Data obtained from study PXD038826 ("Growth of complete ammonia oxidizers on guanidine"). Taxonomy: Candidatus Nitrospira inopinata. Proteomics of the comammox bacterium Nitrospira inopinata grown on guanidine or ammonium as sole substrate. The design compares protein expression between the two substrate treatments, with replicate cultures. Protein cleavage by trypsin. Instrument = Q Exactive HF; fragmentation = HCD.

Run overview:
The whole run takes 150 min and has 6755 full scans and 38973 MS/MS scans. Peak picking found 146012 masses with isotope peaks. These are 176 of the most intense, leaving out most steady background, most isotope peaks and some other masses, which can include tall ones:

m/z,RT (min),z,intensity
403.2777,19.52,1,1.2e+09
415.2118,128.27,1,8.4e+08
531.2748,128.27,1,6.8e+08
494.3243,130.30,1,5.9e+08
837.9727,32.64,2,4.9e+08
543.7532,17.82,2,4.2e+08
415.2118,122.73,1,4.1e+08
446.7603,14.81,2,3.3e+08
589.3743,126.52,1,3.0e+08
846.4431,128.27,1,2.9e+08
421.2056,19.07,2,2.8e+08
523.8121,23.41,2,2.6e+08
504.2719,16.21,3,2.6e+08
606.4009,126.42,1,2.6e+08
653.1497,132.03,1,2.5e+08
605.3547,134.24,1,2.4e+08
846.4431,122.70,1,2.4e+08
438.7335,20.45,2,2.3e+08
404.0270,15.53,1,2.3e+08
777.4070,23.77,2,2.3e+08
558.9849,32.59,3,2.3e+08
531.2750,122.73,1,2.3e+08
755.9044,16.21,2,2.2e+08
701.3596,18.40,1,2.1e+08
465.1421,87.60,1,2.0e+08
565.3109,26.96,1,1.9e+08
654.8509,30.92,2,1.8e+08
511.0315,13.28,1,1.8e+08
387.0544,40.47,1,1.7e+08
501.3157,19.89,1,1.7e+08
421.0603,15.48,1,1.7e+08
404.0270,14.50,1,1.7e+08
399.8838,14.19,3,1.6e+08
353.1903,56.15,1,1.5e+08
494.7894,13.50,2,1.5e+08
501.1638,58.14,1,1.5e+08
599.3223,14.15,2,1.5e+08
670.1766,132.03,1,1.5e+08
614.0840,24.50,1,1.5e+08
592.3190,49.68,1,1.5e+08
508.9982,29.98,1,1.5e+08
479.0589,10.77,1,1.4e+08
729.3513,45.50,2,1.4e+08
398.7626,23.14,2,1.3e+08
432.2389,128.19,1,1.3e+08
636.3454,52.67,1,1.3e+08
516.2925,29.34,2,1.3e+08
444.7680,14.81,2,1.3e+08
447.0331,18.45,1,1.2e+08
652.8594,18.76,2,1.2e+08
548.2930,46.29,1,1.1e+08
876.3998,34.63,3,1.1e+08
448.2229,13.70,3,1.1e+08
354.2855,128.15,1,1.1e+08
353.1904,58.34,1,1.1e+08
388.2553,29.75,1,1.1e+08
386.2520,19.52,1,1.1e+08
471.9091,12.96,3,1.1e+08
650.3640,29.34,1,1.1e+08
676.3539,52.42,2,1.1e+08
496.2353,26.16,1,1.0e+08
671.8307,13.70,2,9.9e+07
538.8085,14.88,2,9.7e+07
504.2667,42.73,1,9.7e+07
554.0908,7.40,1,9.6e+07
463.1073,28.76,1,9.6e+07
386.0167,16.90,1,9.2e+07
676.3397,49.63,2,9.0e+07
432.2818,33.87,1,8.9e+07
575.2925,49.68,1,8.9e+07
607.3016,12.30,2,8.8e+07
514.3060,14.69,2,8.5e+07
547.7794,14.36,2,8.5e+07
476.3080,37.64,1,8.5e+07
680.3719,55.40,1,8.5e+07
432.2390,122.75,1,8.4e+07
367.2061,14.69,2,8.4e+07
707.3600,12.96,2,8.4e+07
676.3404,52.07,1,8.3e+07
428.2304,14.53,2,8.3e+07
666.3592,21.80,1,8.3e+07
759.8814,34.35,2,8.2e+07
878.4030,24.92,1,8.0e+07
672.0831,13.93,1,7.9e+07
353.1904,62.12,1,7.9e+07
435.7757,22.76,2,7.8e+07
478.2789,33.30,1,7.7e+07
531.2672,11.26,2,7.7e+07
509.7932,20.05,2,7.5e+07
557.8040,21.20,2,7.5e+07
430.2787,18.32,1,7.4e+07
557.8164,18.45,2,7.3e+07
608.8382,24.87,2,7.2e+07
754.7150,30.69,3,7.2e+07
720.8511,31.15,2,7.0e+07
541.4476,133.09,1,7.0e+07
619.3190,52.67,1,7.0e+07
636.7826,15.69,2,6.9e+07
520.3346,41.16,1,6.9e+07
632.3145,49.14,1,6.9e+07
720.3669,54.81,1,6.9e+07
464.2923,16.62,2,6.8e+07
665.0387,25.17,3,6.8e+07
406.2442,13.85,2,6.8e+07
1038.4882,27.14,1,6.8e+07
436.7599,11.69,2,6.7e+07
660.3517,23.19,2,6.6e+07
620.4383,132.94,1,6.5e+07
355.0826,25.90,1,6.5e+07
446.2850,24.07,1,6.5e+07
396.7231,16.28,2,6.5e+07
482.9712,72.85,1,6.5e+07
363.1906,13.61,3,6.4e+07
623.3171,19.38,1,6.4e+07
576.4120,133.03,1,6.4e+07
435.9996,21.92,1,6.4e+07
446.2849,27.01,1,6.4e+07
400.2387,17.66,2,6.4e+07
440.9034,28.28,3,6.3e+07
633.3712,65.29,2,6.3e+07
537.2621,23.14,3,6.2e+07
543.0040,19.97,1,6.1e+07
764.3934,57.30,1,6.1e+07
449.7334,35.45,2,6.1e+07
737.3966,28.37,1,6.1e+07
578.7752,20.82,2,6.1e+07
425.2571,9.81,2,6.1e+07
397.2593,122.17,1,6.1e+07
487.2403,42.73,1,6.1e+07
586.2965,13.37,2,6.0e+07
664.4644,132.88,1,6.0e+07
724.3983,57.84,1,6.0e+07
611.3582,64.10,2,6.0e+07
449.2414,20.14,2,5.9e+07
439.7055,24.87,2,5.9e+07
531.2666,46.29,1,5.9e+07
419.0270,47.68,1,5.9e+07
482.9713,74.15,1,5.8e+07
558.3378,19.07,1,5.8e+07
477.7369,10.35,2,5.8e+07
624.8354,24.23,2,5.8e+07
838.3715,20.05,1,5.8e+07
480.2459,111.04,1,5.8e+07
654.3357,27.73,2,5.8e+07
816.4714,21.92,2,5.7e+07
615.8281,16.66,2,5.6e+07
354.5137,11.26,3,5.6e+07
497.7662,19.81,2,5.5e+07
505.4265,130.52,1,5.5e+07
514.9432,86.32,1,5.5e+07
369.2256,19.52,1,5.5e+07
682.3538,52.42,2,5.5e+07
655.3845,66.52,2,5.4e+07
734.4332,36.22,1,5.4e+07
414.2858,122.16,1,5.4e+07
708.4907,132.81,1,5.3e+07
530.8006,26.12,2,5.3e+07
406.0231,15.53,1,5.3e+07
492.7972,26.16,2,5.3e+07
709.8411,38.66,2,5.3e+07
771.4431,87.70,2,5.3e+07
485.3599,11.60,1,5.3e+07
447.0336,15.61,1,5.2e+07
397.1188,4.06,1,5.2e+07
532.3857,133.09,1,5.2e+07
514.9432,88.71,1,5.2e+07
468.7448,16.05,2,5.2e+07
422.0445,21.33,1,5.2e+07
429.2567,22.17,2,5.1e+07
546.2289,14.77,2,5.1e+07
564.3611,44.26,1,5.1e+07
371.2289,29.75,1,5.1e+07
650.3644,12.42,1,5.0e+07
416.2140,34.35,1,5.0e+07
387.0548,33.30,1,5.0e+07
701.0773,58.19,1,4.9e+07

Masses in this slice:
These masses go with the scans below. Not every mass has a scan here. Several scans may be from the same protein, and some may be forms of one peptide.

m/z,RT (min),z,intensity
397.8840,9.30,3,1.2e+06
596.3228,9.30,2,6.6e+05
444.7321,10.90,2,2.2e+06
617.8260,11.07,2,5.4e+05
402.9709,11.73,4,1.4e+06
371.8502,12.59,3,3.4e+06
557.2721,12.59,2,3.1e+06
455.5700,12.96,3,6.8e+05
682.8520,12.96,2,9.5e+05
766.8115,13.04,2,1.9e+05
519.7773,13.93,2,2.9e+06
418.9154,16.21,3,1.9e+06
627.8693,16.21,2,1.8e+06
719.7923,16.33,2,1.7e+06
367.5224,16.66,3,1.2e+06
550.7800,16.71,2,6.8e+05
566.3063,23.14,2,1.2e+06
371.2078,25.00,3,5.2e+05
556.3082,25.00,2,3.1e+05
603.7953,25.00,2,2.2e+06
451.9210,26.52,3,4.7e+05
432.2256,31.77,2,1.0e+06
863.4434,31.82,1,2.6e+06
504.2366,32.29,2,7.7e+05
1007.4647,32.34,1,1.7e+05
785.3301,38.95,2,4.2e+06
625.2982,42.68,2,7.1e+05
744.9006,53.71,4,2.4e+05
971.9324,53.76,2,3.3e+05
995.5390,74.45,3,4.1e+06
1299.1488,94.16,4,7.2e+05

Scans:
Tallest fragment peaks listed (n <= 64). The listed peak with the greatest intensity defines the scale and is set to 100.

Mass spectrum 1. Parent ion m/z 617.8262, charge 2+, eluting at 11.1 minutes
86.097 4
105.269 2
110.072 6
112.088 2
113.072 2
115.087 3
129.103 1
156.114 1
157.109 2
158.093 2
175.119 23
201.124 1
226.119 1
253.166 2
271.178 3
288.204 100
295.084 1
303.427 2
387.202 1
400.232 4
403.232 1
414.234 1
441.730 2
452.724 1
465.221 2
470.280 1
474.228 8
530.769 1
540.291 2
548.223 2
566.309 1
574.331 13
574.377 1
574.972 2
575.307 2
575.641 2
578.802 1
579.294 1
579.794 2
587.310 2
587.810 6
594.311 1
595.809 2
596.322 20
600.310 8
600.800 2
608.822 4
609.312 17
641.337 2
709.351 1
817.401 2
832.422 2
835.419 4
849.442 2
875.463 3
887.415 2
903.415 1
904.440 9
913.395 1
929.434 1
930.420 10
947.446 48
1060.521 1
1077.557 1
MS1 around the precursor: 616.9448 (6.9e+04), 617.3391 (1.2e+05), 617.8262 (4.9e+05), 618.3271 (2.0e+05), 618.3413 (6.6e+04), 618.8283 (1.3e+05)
Best candidate: (carb)-SLRGHTHDIR
Reliability: 0.70
Peak assignments: 288.204 -> y(2) | 947.446 -> b(8) | 175.119 -> y(1) | 609.312 -> p-NH3++ | 930.420 -> b(8)-NH3 | 474.228 -> b(8)++ | 110.072 -> Imm-H | 835.419 -> y(7) | 608.822 -> p-H2O++ | 400.232 -> b(3) | 86.097 -> Imm-L/I | 271.178 -> y(2)-NH3 | 112.088 -> Imm-R-NH3 | 158.093 -> y(1)-NH3 | 540.291 -> y(4) | 641.337 -> y(5) | 832.422 -> b(7) | 157.109 -> y(1)-H2O | 817.401 -> y(7)-H2O | 465.221 -> b(8)-H2O++ | 929.434 -> b(8)-H2O | 594.311 -> b(5) | 403.232 -> y(3) | 530.769 -> b(9)++ | 1060.521 -> b(9) | 226.119 -> b(2)-H2O

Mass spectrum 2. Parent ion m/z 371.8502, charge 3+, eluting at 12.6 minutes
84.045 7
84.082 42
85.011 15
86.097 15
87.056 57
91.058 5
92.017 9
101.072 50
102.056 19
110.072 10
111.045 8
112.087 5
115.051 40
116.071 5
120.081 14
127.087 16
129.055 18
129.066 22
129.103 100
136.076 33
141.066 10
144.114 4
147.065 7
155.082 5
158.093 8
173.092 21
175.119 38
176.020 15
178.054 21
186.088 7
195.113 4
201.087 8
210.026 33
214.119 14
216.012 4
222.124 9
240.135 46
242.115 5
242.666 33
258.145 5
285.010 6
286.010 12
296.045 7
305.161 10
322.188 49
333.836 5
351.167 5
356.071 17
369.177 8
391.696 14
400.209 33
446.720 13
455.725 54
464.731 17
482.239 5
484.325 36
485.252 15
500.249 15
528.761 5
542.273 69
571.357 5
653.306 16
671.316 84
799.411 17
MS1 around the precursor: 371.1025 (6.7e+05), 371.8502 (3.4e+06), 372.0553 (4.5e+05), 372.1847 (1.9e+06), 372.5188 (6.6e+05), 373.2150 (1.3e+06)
Best candidate: GGAEKEGYFR
Reliability: 0.99
Peak assignments: 671.316 -> y(5) | 542.273 -> y(4) | 87.056 -> a(2) | 455.725 -> y(7)-H2O++ | 101.072 -> internal GA-CO | 322.188 -> y(2) | 240.135 -> internal EK-H2O | 84.082 -> Imm-K-NH3 | 115.051 -> b(2) | 175.119 -> y(1) | 136.076 -> Imm-Y | 400.209 -> y(6)++ | 129.066 -> internal GA | 173.092 -> internal AE-CO | 102.056 -> Imm-E | 799.411 -> y(6) | 464.731 -> y(7)++ | 653.306 -> y(5)-H2O | 485.252 -> y(3) | 500.249 -> y(8)++ | 391.696 -> y(6)-NH3++ | 120.081 -> Imm-F | 305.161 -> y(2)-NH3 | 201.087 -> internal AE | 158.093 -> a(3) | 84.045 -> Imm-E-H2O | 186.088 -> b(3) | 528.761 -> y(9)++ | 333.836 -> y(8)+++ | 258.145 -> internal EK | 112.087 -> Imm-R-NH3

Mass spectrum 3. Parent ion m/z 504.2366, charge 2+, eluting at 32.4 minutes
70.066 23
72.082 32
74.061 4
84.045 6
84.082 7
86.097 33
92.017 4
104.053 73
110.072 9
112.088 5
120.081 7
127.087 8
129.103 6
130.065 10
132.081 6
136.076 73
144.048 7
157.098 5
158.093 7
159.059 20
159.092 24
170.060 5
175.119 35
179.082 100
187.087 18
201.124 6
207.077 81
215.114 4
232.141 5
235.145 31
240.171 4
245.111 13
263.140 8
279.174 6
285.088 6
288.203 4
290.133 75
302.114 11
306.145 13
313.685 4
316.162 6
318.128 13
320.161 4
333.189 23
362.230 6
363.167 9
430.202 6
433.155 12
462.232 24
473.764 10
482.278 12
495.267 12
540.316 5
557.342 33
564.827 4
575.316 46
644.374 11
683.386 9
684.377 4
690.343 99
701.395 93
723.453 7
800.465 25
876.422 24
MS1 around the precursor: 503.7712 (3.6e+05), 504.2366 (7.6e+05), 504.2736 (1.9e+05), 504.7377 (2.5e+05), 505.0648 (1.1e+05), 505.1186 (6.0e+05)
Best candidate: MWDIETGR
Reliability: 0.99
Peak assignments: 690.343 -> y(6) | 290.133 -> a(2) | 104.053 -> Imm-M | 575.316 -> y(5) | 175.119 -> y(1) | 86.097 -> Imm-L/I | 876.422 -> y(7) | 462.232 -> y(4) | 159.092 -> Imm-W | 333.189 -> y(3) | 318.128 -> b(2) | 433.155 -> b(3) | 158.093 -> y(1)-NH3 | 430.202 -> y(7)-NH3++ | 84.045 -> Imm-E-H2O | 316.162 -> y(3)-NH3 | 232.141 -> y(2) | 112.088 -> Imm-R-NH3 | 215.114 -> y(2)-NH3 | 74.061 -> Imm-T

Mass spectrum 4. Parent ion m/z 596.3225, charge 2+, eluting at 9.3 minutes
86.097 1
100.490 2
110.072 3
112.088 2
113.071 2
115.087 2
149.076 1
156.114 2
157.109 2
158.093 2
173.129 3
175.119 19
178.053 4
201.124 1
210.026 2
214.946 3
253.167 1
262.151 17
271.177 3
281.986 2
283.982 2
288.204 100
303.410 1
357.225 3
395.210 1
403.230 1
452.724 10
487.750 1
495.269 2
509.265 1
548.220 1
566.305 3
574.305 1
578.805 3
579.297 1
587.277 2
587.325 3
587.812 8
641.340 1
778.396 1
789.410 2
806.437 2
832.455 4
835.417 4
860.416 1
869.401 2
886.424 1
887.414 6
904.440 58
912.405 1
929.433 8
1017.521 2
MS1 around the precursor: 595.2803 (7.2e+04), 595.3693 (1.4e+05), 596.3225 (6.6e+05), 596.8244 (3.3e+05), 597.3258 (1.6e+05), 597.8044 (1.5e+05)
Best candidate: SLRGHTHDIR
Reliability: 0.99
Peak assignments: 288.204 -> y(2) | 904.440 -> b(8) | 175.119 -> y(1) | 452.724 -> b(8)++ | 587.812 -> p-NH3++ | 887.414 -> b(8)-NH3 | 835.417 -> y(7) | 110.072 -> Imm-H | 271.177 -> y(2)-NH3 | 357.225 -> b(3) | 173.129 -> a(2) | 112.088 -> Imm-R-NH3 | 157.109 -> y(1)-H2O | 1017.521 -> b(9) | 158.093 -> y(1)-NH3 | 789.410 -> b(7) | 86.097 -> Imm-L/I | 778.396 -> y(6) | 403.230 -> y(3) | 509.265 -> b(9)++ | 201.124 -> b(2) | 395.210 -> b(7)++ | 641.340 -> y(5) | 886.424 -> b(8)-H2O | 487.750 -> y(8)-NH3++

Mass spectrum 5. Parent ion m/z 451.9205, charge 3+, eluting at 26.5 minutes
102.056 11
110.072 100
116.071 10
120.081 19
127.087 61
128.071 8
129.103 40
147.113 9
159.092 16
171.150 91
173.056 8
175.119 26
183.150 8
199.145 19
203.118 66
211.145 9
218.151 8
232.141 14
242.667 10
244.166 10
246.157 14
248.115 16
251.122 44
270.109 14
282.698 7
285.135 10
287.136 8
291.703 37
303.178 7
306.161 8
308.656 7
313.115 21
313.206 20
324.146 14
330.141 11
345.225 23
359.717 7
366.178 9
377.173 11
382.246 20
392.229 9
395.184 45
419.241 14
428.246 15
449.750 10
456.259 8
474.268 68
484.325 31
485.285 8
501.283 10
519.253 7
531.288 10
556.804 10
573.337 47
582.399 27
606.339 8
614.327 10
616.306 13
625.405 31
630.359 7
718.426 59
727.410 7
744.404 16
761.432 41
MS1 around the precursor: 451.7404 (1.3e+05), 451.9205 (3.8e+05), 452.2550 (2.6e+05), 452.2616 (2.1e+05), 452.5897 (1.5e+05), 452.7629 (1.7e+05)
Best candidate: (carb)-VVAWHPFAGKAK
Reliability: 0.25
Other contenders: VVAWHPFAGK(carb)AK [0.10]
The peaks do not settle the modification site.
Peak assignments, taking the likeliest candidate: 110.072 -> Imm-H | 718.426 -> y(7) | 129.103 -> y(1)-H2O | 120.081 -> Imm-F | 159.092 -> Imm-W | 428.246 -> y(8)++ | 556.804 -> y(10)++ | 147.113 -> y(1) | 218.151 -> y(2) | 606.339 -> y(11)++ | 359.717 -> y(7)++

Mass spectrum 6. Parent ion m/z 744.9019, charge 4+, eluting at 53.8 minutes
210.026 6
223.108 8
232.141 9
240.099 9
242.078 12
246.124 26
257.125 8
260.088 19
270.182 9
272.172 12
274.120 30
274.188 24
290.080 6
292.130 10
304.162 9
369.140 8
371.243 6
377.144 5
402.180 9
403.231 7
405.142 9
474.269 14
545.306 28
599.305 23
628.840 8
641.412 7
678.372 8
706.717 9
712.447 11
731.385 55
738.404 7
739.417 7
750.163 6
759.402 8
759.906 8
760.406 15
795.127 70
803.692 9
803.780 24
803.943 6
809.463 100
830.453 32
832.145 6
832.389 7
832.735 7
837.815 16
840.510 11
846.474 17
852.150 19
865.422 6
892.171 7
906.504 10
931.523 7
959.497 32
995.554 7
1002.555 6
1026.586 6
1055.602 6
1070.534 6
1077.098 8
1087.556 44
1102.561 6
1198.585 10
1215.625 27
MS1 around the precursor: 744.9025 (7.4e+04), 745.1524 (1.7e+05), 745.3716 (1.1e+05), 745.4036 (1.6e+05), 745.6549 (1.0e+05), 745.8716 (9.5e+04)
Best candidate: no reliable match

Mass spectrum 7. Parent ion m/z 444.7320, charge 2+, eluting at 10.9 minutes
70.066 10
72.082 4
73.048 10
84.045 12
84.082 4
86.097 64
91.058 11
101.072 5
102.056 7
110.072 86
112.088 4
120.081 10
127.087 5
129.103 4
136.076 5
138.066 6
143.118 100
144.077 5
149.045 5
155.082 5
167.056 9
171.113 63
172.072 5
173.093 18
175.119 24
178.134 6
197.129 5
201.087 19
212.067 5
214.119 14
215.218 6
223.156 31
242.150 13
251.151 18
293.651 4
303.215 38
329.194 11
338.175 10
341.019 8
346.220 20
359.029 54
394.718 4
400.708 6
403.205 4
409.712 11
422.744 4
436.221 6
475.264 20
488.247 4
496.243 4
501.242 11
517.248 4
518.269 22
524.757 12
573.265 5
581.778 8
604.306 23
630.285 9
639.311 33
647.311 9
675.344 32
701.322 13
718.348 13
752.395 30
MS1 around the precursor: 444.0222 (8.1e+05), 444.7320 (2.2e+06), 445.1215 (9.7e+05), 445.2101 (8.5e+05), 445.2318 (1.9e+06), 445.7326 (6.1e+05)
Best candidate: GLAEGDK(carb)R
Reliability: 0.90
Peak assignments: 143.118 -> a(2) | 86.097 -> Imm-L/I | 171.113 -> b(2) | 175.119 -> y(1) | 518.269 -> y(4) | 346.220 -> y(2) | 718.348 -> y(6) | 701.322 -> y(6)-NH3 | 242.150 -> b(3) | 84.045 -> Imm-E-H2O | 501.242 -> y(4)-NH3 | 329.194 -> y(2)-NH3 | 647.311 -> y(5) | 630.285 -> y(5)-NH3 | 102.056 -> Imm-E | 436.221 -> p-NH3++ | 112.088 -> Imm-R-NH3

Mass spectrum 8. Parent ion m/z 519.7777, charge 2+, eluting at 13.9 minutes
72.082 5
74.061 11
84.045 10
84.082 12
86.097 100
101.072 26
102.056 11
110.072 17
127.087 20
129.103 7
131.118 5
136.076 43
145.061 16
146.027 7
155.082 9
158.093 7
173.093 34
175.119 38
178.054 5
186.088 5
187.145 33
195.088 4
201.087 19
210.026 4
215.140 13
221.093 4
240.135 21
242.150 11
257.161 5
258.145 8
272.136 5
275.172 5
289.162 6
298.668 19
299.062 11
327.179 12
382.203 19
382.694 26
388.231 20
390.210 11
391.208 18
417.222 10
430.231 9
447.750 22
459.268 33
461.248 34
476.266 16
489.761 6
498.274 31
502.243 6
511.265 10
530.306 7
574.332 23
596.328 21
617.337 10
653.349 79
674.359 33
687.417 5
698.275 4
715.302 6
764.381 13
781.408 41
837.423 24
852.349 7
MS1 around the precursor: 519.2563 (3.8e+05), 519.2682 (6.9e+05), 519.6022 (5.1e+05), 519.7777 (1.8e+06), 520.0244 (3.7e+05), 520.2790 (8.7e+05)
Best candidate: (carb)-TLQGHAGGVR
Reliability: 0.90
Peak assignments: 86.097 -> Imm-L/I | 653.349 -> y(7) | 781.408 -> y(8) | 175.119 -> y(1) | 459.268 -> y(5) | 382.694 -> y(8)-NH3++ | 101.072 -> Imm-Q | 447.750 -> y(9)++ | 240.135 -> b(2)-H2O | 596.328 -> y(6) | 388.231 -> y(4) | 298.668 -> y(6)++ | 391.208 -> y(8)++ | 110.072 -> Imm-H | 145.061 -> b(1) | 764.381 -> y(8)-NH3 | 327.179 -> y(7)++ | 74.061 -> Imm-T | 242.150 -> internal LQ | 84.045 -> Imm-Q-NH3 | 511.265 -> p-NH3++ | 258.145 -> b(2) | 158.093 -> y(1)-NH3 | 257.161 -> y(2)-NH3 | 186.088 -> internal QG | 72.082 -> Imm-V | 195.088 -> internal GH

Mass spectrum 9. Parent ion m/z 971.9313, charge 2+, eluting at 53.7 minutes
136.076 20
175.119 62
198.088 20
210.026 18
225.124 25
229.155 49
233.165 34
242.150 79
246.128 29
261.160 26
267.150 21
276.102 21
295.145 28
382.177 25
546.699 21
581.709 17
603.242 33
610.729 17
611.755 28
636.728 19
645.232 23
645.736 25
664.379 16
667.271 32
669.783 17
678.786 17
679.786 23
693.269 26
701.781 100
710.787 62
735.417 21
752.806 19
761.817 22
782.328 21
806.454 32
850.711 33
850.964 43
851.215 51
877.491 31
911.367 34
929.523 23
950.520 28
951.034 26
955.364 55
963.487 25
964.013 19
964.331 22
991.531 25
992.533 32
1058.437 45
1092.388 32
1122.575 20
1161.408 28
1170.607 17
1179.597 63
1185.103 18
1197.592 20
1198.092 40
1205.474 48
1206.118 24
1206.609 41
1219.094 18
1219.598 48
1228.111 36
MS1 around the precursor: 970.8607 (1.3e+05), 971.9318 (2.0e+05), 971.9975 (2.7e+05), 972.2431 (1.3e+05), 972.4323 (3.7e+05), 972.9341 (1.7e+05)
Best candidate: LQC(cam)DQHEFM(ox)QSFFLP
Reliability: 0.99
Peak assignments: 701.781 -> b(11)-H2O++ | 242.150 -> b(2) | 710.787 -> b(11)++ | 229.155 -> y(2) | 1205.474 -> b(9) | 1058.437 -> b(8) | 911.367 -> b(7) | 603.242 -> b(9)++ | 667.271 -> b(10)++ | 225.124 -> b(2)-NH3 | 382.177 -> internal SFF | 782.328 -> b(6)

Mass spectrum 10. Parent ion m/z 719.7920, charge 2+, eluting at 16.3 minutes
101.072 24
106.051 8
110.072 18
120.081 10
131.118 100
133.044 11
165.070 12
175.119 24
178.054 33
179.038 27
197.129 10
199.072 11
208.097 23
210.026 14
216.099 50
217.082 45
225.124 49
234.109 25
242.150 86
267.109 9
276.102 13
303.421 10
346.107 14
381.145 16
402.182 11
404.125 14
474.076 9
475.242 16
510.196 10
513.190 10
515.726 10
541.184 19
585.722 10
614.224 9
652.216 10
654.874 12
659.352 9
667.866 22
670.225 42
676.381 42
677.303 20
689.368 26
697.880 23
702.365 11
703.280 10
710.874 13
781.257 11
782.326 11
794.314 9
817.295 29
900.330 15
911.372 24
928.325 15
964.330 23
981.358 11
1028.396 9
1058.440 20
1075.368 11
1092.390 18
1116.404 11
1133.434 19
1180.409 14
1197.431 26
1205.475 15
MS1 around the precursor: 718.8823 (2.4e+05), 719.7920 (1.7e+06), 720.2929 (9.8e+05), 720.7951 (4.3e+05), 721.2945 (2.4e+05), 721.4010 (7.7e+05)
Against scan 9, the neutral mass is about 504.28 Da lighter. Recurring here: scan 9's b(2), b(6), b(7), b(8) and b(9).
Best candidate: LQC(cam)DQHEFM(ox)QS
Reliability: 0.99
Peak assignments: 242.150 -> b(2) | 216.099 -> y(2)-H2O | 225.124 -> b(2)-NH3 | 217.082 -> y(2)-NH3 | 1197.431 -> y(9) | 234.109 -> y(2) | 101.072 -> Imm-Q | 911.372 -> b(7) | 1058.440 -> b(8) | 1133.434 -> y(9)-CH4SO | 541.184 -> internal C(cam)DQH | 110.072 -> Imm-H | 381.145 -> y(3) | 1205.475 -> b(9) | 1180.409 -> y(9)-NH3 | 404.125 -> internal QC(cam)D | 782.326 -> b(6) | 133.044 -> Imm-C(cam) | 402.182 -> b(3) | 120.081 -> Imm-F | 510.196 -> internal DQHE | 794.314 -> y(6) | 106.051 -> y(1)

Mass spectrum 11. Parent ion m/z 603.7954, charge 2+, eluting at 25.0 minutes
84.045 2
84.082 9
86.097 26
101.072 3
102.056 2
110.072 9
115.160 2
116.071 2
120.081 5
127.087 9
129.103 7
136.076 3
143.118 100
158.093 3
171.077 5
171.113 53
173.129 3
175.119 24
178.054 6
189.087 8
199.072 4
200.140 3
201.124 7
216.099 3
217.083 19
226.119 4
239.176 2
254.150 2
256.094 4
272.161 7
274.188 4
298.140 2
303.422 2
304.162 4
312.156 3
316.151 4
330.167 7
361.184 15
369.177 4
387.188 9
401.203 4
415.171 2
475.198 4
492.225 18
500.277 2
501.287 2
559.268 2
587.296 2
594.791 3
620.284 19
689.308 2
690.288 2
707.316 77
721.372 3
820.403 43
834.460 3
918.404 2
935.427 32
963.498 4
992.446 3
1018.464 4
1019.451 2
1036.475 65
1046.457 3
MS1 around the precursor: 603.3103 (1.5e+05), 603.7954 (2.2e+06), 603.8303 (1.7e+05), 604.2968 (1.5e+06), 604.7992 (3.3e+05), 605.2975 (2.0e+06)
Best candidate: AVTDLSQMGER
Reliability: 0.99
Peak assignments: 143.118 -> a(2) | 707.316 -> y(6) | 1036.475 -> y(9) | 171.113 -> b(2) | 820.403 -> y(7) | 935.427 -> y(8) | 86.097 -> Imm-L/I | 175.119 -> y(1) | 620.284 -> y(5) | 217.083 -> internal TD | 492.225 -> y(4) | 361.184 -> y(3) | 387.188 -> b(4) | 189.087 -> internal TD-CO | 201.124 -> internal VT | 272.161 -> b(3) | 330.167 -> internal TDL | 369.177 -> b(4)-H2O | 1018.464 -> y(9)-H2O | 199.072 -> internal TD-H2O | 316.151 -> internal VTD | 304.162 -> y(2) | 475.198 -> y(4)-NH3 | 312.156 -> internal TDL-H2O | 158.093 -> y(1)-NH3 | 173.129 -> internal VT-CO | 216.099 -> internal SQ | 594.791 -> p-H2O++ | 101.072 -> Imm-Q | 918.404 -> y(8)-NH3 | 690.288 -> y(6)-NH3 | 298.140 -> internal VTD-H2O | 1019.451 -> y(9)-NH3 | 84.045 -> Imm-E-H2O | 254.150 -> b(3)-H2O | 689.308 -> y(6)-H2O | 559.268 -> y(10)-H2O++ | 102.056 -> Imm-E | 500.277 -> b(5)

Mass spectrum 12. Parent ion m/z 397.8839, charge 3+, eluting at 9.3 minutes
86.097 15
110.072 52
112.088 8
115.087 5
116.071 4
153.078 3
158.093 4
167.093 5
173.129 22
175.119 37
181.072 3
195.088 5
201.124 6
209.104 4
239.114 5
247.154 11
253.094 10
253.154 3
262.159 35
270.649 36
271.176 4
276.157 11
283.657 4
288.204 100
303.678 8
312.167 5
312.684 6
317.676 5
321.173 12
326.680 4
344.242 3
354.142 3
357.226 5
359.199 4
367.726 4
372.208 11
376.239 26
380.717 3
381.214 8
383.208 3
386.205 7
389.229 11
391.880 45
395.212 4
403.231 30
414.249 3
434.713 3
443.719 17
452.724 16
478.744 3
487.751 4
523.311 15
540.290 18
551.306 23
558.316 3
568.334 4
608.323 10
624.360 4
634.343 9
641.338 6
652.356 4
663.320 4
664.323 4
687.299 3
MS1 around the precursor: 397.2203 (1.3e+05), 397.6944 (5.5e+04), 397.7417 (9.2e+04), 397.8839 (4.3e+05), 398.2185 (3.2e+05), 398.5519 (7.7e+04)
The same neutral mass as scan 4, in a different charge state and at about the same time. The peaks in common include scan 4's b(2), b(3), b(7)++, b(8)++, y(1), y(2), y(3) and y(5).
Best candidate: SLRGHTHDIR
Reliability: 0.99
Peak assignments: 288.204 -> y(2) | 110.072 -> Imm-H | 391.880 -> p-H2O+++ | 175.119 -> y(1) | 270.649 -> y(4)++ | 403.231 -> y(3) | 551.306 -> b(5) | 173.129 -> a(2) | 540.290 -> y(4) | 443.719 -> b(8)-H2O++ | 452.724 -> b(8)++ | 86.097 -> Imm-L/I | 523.311 -> a(5) | 321.173 -> y(5)++ | 276.157 -> b(5)++ | 253.094 -> internal HD | 634.343 -> b(6)-H2O | 112.088 -> Imm-R-NH3 | 386.205 -> y(3)-NH3 | 201.124 -> b(2) | 641.338 -> y(5) | 317.676 -> b(6)-H2O++ | 239.114 -> internal HT | 195.088 -> internal GH | 357.226 -> b(3) | 167.093 -> internal GH-CO | 312.167 -> y(5)-H2O++ | 326.680 -> b(6)++ | 158.093 -> y(1)-NH3 | 652.356 -> b(6) | 395.212 -> b(7)++ | 271.176 -> y(2)-NH3 | 624.360 -> a(6) | 487.751 -> y(8)-NH3++ | 354.142 -> internal THD | 414.249 -> b(4)

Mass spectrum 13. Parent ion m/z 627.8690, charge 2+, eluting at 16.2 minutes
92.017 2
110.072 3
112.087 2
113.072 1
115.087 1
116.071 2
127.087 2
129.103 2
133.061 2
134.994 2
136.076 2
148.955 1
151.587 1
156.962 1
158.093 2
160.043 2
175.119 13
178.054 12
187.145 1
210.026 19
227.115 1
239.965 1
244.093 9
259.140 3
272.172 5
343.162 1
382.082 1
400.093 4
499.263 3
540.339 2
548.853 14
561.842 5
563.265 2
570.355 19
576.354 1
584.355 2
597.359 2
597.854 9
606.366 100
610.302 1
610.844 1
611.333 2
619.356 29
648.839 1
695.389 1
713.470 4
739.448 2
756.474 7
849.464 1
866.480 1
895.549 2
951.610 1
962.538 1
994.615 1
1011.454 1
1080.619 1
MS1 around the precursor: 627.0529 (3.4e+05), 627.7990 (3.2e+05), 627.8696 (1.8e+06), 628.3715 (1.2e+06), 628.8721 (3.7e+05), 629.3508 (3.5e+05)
Best candidate: DQVRPVK(carb)ITR
Reliability: 0.90
Peak assignments: 619.356 -> p-NH3++ | 570.355 -> y(9)++ | 175.119 -> y(1) | 244.093 -> b(2) | 756.474 -> y(6) | 561.842 -> y(9)-NH3++ | 499.263 -> b(4) | 259.140 -> y(2)-NH3 | 112.087 -> Imm-R-NH3 | 739.448 -> y(6)-NH3 | 158.093 -> y(1)-NH3 | 895.549 -> y(7)-NH3 | 994.615 -> y(8)-NH3 | 695.389 -> b(6) | 343.162 -> b(3) | 849.464 -> b(7)-NH3 | 866.480 -> b(7) | 962.538 -> b(8)-NH3 | 1080.619 -> b(9)

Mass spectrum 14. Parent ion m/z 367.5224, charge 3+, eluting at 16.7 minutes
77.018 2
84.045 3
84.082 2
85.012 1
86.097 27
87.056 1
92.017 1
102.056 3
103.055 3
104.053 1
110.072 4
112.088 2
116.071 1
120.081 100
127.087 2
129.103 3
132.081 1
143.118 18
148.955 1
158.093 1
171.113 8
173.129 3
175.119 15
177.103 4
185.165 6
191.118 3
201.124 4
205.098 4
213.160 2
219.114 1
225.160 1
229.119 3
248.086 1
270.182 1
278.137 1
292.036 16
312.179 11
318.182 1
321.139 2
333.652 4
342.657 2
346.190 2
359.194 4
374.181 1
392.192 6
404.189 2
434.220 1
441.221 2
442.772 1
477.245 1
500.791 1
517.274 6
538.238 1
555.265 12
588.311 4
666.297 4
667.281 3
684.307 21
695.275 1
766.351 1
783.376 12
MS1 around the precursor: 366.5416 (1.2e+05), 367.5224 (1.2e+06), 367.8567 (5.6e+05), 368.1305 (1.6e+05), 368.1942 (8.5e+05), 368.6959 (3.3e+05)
Best candidate: FGLVENEHR
Reliability: 0.99
Peak assignments: 120.081 -> Imm-F | 86.097 -> Imm-L/I | 684.307 -> y(5) | 143.118 -> internal GL-CO | 175.119 -> y(1) | 783.376 -> y(6) | 555.265 -> y(4) | 312.179 -> y(2) | 171.113 -> internal GL | 185.165 -> internal LV-CO | 392.192 -> y(6)++ | 201.124 -> internal VE-CO | 110.072 -> Imm-H | 177.103 -> a(2) | 205.098 -> b(2) | 666.297 -> y(5)-H2O | 333.652 -> y(5)-H2O++ | 102.056 -> Imm-E | 229.119 -> internal VE | 84.045 -> Imm-E-H2O | 667.281 -> y(5)-NH3 | 342.657 -> y(5)++ | 441.221 -> y(3) | 112.088 -> Imm-R-NH3 | 213.160 -> internal LV | 270.182 -> internal GLV | 766.351 -> y(6)-NH3 | 538.238 -> y(4)-NH3 | 158.093 -> y(1)-NH3 | 477.245 -> y(8)++ | 278.137 -> y(4)++ | 318.182 -> b(3) | 87.056 -> Imm-N

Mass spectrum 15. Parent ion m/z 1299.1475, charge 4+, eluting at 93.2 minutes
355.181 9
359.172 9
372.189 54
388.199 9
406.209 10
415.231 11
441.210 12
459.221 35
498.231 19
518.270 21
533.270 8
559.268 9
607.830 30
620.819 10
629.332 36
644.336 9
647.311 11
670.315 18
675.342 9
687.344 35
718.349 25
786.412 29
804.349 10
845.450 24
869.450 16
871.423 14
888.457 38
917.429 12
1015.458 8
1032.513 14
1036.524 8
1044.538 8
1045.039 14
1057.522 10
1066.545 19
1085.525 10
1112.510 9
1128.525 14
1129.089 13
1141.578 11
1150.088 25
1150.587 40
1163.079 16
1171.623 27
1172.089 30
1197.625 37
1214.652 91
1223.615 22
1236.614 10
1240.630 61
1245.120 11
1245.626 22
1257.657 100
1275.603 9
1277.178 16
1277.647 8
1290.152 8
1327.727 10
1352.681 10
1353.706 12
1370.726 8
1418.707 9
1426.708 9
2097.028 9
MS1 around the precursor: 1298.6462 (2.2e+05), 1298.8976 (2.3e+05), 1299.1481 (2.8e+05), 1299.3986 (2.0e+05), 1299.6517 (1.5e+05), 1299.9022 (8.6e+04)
Best candidate: no peptide assigned

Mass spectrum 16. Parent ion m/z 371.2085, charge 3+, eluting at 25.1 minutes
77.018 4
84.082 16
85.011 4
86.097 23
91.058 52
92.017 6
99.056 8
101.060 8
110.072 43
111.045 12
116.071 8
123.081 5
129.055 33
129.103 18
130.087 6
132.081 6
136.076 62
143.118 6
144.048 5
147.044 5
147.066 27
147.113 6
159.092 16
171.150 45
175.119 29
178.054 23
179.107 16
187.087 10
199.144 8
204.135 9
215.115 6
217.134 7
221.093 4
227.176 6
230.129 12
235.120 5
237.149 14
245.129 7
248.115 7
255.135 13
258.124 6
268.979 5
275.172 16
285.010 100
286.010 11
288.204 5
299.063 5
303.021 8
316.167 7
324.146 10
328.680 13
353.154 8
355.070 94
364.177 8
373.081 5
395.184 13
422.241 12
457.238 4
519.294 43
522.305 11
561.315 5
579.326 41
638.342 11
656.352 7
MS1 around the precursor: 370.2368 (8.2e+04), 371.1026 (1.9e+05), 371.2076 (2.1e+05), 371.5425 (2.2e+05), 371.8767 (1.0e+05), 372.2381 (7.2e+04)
Best candidate: VVAWHPFAGK
Reliability: 0.99
Peak assignments: 171.150 -> a(2) | 110.072 -> Imm-H | 519.294 -> y(5) | 129.103 -> y(1)-H2O | 275.172 -> y(3) | 84.082 -> Imm-K-NH3 | 159.092 -> Imm-W | 328.680 -> y(6)++ | 395.184 -> internal AWH | 422.241 -> y(4) | 204.135 -> y(2) | 199.144 -> b(2) | 656.352 -> y(6) | 316.167 -> internal PFA | 130.087 -> y(1)-NH3 | 147.113 -> y(1) | 457.238 -> y(8)++

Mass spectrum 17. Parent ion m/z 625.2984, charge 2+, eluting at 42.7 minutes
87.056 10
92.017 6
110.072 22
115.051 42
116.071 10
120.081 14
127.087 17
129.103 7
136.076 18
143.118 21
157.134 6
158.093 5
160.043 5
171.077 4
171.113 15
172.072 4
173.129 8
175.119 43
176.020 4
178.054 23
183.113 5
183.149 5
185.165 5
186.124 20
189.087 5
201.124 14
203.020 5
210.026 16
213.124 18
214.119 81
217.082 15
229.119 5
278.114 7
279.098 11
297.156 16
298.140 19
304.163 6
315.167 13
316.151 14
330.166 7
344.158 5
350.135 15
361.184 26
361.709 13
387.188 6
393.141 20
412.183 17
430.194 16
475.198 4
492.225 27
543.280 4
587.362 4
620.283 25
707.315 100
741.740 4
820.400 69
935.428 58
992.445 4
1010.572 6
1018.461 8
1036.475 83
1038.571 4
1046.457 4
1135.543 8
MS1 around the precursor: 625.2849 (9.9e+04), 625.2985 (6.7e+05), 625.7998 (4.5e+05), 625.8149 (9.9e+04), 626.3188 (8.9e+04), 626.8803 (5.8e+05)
Compared with scan 11, the neutral mass is about 43.01 Da heavier. Shared peaks include scan 11's y(2), y(3), y(4), y(5), y(6), y(7), y(8) and y(9). Moved by the same mass: that scan's b(2) to 214.119, b(3) to 315.167, b(4) to 430.194, b(5) to 543.280.
Best candidate: (carb)-AVTDLSQMGER
Reliability: 0.90
Peak assignments: 707.315 -> y(6) | 1036.475 -> y(9) | 214.119 -> b(2) | 820.400 -> y(7) | 935.428 -> y(8) | 175.119 -> y(1) | 115.051 -> b(1) | 492.225 -> y(4) | 361.184 -> y(3) | 620.283 -> y(5) | 186.124 -> a(2) | 298.140 -> internal VTD-H2O | 412.183 -> b(4)-H2O | 297.156 -> b(3)-H2O | 430.194 -> b(4) | 217.082 -> internal TD | 316.151 -> internal VTD | 201.124 -> internal VT | 315.167 -> b(3) | 87.056 -> a(1) | 173.129 -> internal VT-CO | 1135.543 -> y(10) | 1018.461 -> y(9)-H2O | 330.166 -> internal TDL | 304.163 -> y(2) | 158.093 -> y(1)-NH3 | 229.119 -> internal DL | 183.113 -> internal VT-H2O | 189.087 -> internal TD-CO | 344.158 -> y(3)-NH3 | 475.198 -> y(4)-NH3 | 543.280 -> b(5)

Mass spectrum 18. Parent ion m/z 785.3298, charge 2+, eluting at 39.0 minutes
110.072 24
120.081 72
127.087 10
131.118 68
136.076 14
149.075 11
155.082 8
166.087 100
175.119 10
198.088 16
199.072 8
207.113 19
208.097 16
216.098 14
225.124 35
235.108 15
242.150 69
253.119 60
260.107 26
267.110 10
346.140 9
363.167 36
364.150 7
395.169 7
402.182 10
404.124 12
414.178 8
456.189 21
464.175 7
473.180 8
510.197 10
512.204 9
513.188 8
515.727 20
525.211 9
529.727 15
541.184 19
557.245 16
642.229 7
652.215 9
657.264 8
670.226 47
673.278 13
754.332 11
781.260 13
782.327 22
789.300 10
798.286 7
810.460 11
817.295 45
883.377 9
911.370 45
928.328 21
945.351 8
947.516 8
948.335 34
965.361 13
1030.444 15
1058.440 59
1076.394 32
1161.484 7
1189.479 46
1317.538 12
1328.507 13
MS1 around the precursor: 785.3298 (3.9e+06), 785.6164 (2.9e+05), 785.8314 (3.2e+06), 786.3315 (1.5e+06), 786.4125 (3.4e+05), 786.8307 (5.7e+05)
Relative to scan 10, the neutral mass is about 131.08 Da heavier. The peaks in common include scan 10's b(2), b(3), b(6), b(7) and b(8). Moved by the same mass: that scan's y(9) to 1328.507 (y(10) here).
Best candidate: LQC(cam)DQHEFMQSF
Reliability: 0.99
Peak assignments: 166.087 -> y(1) | 120.081 -> Imm-F | 242.150 -> b(2) | 253.119 -> y(2) | 1058.440 -> b(8) | 1189.479 -> b(9) | 911.370 -> b(7) | 363.167 -> y(3)-H2O | 225.124 -> b(2)-NH3 | 260.107 -> internal MQ | 110.072 -> Imm-H | 782.327 -> b(6) | 456.189 -> b(7)++ | 541.184 -> internal C(cam)DQH | 198.088 -> internal QS-H2O | 235.108 -> y(2)-H2O | 1030.444 -> a(8) | 529.727 -> b(8)++ | 216.098 -> internal QS | 1328.507 -> y(10) | 404.124 -> internal QC(cam)D | 1317.538 -> b(10) | 754.332 -> a(6) | 510.197 -> internal DQHE | 402.182 -> b(3) | 267.110 -> internal HE | 883.377 -> a(7) | 414.178 -> internal HEF | 364.150 -> y(3)-NH3 | 395.169 -> internal QHE | 1161.484 -> a(9)

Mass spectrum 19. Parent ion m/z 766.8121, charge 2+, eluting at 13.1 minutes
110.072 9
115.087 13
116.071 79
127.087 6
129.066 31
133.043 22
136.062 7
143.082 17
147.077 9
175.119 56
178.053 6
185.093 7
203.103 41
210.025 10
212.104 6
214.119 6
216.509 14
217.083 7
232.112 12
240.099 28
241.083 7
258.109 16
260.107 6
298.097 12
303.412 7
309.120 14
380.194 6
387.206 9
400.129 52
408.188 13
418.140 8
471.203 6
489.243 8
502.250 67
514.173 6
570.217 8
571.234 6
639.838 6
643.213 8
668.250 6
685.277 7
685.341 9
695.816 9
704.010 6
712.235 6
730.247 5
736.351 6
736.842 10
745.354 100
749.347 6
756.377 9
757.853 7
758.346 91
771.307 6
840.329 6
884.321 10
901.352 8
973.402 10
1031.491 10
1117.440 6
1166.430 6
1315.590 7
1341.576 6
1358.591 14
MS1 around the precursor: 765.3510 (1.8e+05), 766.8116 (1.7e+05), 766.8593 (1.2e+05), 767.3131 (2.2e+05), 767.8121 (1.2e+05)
Best candidate: unidentified

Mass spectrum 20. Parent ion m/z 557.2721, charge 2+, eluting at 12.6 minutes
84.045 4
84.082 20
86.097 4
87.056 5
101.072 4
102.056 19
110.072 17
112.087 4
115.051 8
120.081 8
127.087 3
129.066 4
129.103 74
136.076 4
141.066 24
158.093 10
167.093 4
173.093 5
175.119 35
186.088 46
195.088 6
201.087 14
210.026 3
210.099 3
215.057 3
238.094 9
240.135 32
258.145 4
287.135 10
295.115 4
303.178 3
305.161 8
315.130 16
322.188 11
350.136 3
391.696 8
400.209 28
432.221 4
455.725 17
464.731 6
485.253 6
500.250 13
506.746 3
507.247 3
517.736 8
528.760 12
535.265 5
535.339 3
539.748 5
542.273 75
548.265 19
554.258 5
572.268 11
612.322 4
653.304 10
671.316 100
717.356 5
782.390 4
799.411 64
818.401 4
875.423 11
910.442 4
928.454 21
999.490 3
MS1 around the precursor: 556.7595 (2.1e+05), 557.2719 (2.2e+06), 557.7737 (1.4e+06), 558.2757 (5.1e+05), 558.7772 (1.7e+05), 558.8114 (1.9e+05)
The same neutral mass as scan 2, at another charge and at about the same time. Recurring here: that scan's y(3), y(4), y(5), y(6), y(6)++, y(7)++, y(8)++ and y(9)++.
Best candidate: GGAEKEGYFR
Reliability: 0.99
Peak assignments: 671.316 -> y(5) | 542.273 -> y(4) | 799.411 -> y(6) | 186.088 -> b(3) | 175.119 -> y(1) | 240.135 -> internal EK-H2O | 400.209 -> y(6)++ | 928.454 -> y(7) | 84.082 -> Imm-K-NH3 | 102.056 -> Imm-E | 548.265 -> p-H2O++ | 455.725 -> y(7)-H2O++ | 315.130 -> b(4) | 201.087 -> internal AE | 500.250 -> y(8)++ | 528.760 -> y(9)++ | 322.188 -> y(2) | 572.268 -> b(6) | 287.135 -> a(4) | 158.093 -> a(3) | 653.304 -> y(5)-H2O | 120.081 -> Imm-F | 115.051 -> b(2) | 305.161 -> y(2)-NH3 | 391.696 -> y(6)-NH3++ | 485.253 -> y(3) | 464.731 -> y(7)++ | 554.258 -> b(6)-H2O | 87.056 -> a(2) | 173.093 -> internal AE-CO | 910.442 -> y(7)-H2O | 112.087 -> Imm-R-NH3 | 129.066 -> internal GA | 84.045 -> Imm-E-H2O | 101.072 -> internal GA-CO | 136.076 -> Imm-Y | 258.145 -> internal EK | 782.390 -> y(6)-NH3 | 999.490 -> y(8) | 350.136 -> internal EGY

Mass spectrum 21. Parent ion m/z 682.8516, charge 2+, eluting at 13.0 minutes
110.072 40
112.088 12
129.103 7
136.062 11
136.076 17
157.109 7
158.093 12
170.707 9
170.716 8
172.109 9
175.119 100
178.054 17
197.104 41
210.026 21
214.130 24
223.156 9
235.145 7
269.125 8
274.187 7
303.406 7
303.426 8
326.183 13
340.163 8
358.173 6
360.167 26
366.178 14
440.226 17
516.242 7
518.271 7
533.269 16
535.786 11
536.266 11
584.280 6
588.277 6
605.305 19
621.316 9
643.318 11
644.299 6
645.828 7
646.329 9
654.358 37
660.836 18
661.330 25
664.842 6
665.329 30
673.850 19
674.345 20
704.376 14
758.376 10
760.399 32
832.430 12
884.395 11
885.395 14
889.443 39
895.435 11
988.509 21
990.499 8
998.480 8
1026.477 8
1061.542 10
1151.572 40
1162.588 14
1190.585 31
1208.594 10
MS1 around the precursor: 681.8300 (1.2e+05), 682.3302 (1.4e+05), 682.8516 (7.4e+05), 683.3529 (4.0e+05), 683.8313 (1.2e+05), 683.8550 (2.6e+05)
Best candidate: GRYVEVQGTAER
Reliability: 0.99
Peak assignments: 175.119 -> y(1) | 197.104 -> b(2)-NH3 | 1151.572 -> y(10) | 760.399 -> y(7) | 1190.585 -> b(11) | 360.167 -> b(3)-NH3 | 661.330 -> y(6) | 214.130 -> b(2) | 988.509 -> y(9) | 674.345 -> p-NH3++ | 605.305 -> b(5) | 673.850 -> p-H2O++ | 136.076 -> Imm-Y | 533.269 -> y(5) | 1162.588 -> a(11) | 704.376 -> b(6) | 832.430 -> b(7) | 112.088 -> Imm-R-NH3 | 158.093 -> y(1)-NH3 | 643.318 -> y(6)-H2O | 1061.542 -> b(10) | 646.329 -> y(11)-NH3++ M+1 | 990.499 -> b(9) | 157.109 -> y(1)-H2O | 516.242 -> y(5)-NH3 | 645.828 -> y(11)-NH3++ | 644.299 -> y(6)-NH3 | 588.277 -> b(5)-NH3 | 358.173 -> y(3)-NH3

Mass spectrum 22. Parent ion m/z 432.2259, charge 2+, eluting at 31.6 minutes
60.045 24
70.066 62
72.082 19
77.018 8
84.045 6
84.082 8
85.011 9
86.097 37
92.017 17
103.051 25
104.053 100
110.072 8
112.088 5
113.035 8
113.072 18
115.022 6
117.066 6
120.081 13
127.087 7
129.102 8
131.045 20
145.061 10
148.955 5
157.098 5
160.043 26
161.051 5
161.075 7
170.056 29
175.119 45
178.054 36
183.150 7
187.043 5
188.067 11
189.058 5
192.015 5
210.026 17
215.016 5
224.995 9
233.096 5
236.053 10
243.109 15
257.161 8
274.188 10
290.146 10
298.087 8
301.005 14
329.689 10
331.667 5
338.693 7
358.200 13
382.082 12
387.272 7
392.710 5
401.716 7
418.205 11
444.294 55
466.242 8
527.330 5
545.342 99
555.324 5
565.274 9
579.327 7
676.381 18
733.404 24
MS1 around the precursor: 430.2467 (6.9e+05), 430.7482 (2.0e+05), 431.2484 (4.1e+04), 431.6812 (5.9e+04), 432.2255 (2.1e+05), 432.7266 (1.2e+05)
Best candidate: (carb)-SGMTGLVR
Reliability: 0.90
Peak assignments: 104.053 -> Imm-M | 545.342 -> y(5) | 444.294 -> y(4) | 175.119 -> y(1) | 86.097 -> Imm-L/I | 170.056 -> b(2)-H2O | 103.051 -> a(1) | 60.045 -> Imm-S | 733.404 -> y(7) | 131.045 -> b(1) | 72.082 -> Imm-V | 676.381 -> y(6) | 358.200 -> y(7)-H2O++ | 188.067 -> b(2) | 329.689 -> y(6)-H2O++ | 274.188 -> y(2) | 257.161 -> y(2)-NH3 | 387.272 -> y(3) | 338.693 -> y(6)++ | 233.096 -> internal MT | 112.088 -> Imm-R-NH3 | 527.330 -> y(5)-H2O

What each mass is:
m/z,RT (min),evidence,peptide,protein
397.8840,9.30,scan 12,SLRGHTHDIR,Uncharacterized protein (A0A0S4KV49)
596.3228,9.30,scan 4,SLRGHTHDIR,Uncharacterized protein (A0A0S4KV49)
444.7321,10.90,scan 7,GLAEGDK(carb)R,Rhamnogalacturonan lyase domain-containing protein (A0A0S4L2P1)
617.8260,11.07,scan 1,(carb)-SLRGHTHDIR (uncertain),"Uncharacterized protein (A0A0S4KV49), if the peptide is right"
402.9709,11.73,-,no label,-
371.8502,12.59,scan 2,GGAEKEGYFR,Rhamnogalacturonan lyase domain-containing protein (A0A0S4L2P1)
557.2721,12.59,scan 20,GGAEKEGYFR,Rhamnogalacturonan lyase domain-containing protein (A0A0S4L2P1)
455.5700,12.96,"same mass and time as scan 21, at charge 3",GRYVEVQGTAER,rph
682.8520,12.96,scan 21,GRYVEVQGTAER,rph
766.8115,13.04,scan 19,no label,-
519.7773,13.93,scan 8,(carb)-TLQGHAGGVR,Uncharacterized protein (A0A0S4KV49)
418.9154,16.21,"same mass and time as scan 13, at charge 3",DQVRPVK(carb)ITR,rph
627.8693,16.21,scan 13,DQVRPVK(carb)ITR,rph
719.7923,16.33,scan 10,LQC(cam)DQHEFM(ox)QS,Rhamnogalacturonan lyase domain-containing protein (A0A0S4L2P1)
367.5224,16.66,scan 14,FGLVENEHR,yfdZ
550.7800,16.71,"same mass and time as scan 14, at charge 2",FGLVENEHR,yfdZ
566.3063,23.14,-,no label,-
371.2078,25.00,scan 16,VVAWHPFAGK,Rhamnogalacturonan lyase domain-containing protein (A0A0S4L2P1)
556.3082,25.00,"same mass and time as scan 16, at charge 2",VVAWHPFAGK,Rhamnogalacturonan lyase domain-containing protein (A0A0S4L2P1)
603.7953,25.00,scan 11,AVTDLSQMGER,rph
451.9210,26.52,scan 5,(carb)-VVAWHPFAGKAK (only a guess),"Rhamnogalacturonan lyase domain-containing protein (A0A0S4L2P1), if the peptide is right"
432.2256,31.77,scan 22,(carb)-SGMTGLVR,rph
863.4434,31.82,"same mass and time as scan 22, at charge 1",(carb)-SGMTGLVR,rph
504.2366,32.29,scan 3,MWDIETGR,Uncharacterized protein (A0A0S4KV49)
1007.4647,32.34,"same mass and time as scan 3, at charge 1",MWDIETGR,Uncharacterized protein (A0A0S4KV49)
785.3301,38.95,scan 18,LQC(cam)DQHEFMQSF,Rhamnogalacturonan lyase domain-containing protein (A0A0S4L2P1)
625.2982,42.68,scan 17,(carb)-AVTDLSQMGER,rph
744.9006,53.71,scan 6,no label,-
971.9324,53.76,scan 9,LQC(cam)DQHEFM(ox)QSFFLP,Rhamnogalacturonan lyase domain-containing protein (A0A0S4L2P1)
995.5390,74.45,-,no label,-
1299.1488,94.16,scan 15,no label,-

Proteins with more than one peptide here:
- Scans 2, 7, 9, 10, 16, 18 and 20: 6 peptides of Rhamnogalacturonan lyase domain-containing protein (NITINOP_3350, A0A0S4L2P1, Candidatus Nitrospira). These scans cover residues 62-69, 181-205 and 232-241 of its 264 residues. Scan 5 may belong here too.
- Scans 3, 4, 8 and 12: 3 peptides of Uncharacterized protein (NITINOP_3307, A0A0S4KV49, Candidatus Nitrospira). These scans cover residues 73-80, 84-93 and 326-335 of its 366 residues. Scan 1 may belong here too.
- Scans 11, 13, 17, 21 and 22: 4 peptides of Ribonuclease PH (rph, A0A0S4KVY6, Candidatus Nitrospira). These scans cover residues 2-9, 16-25, 107-117 and 202-213 of its 247 residues.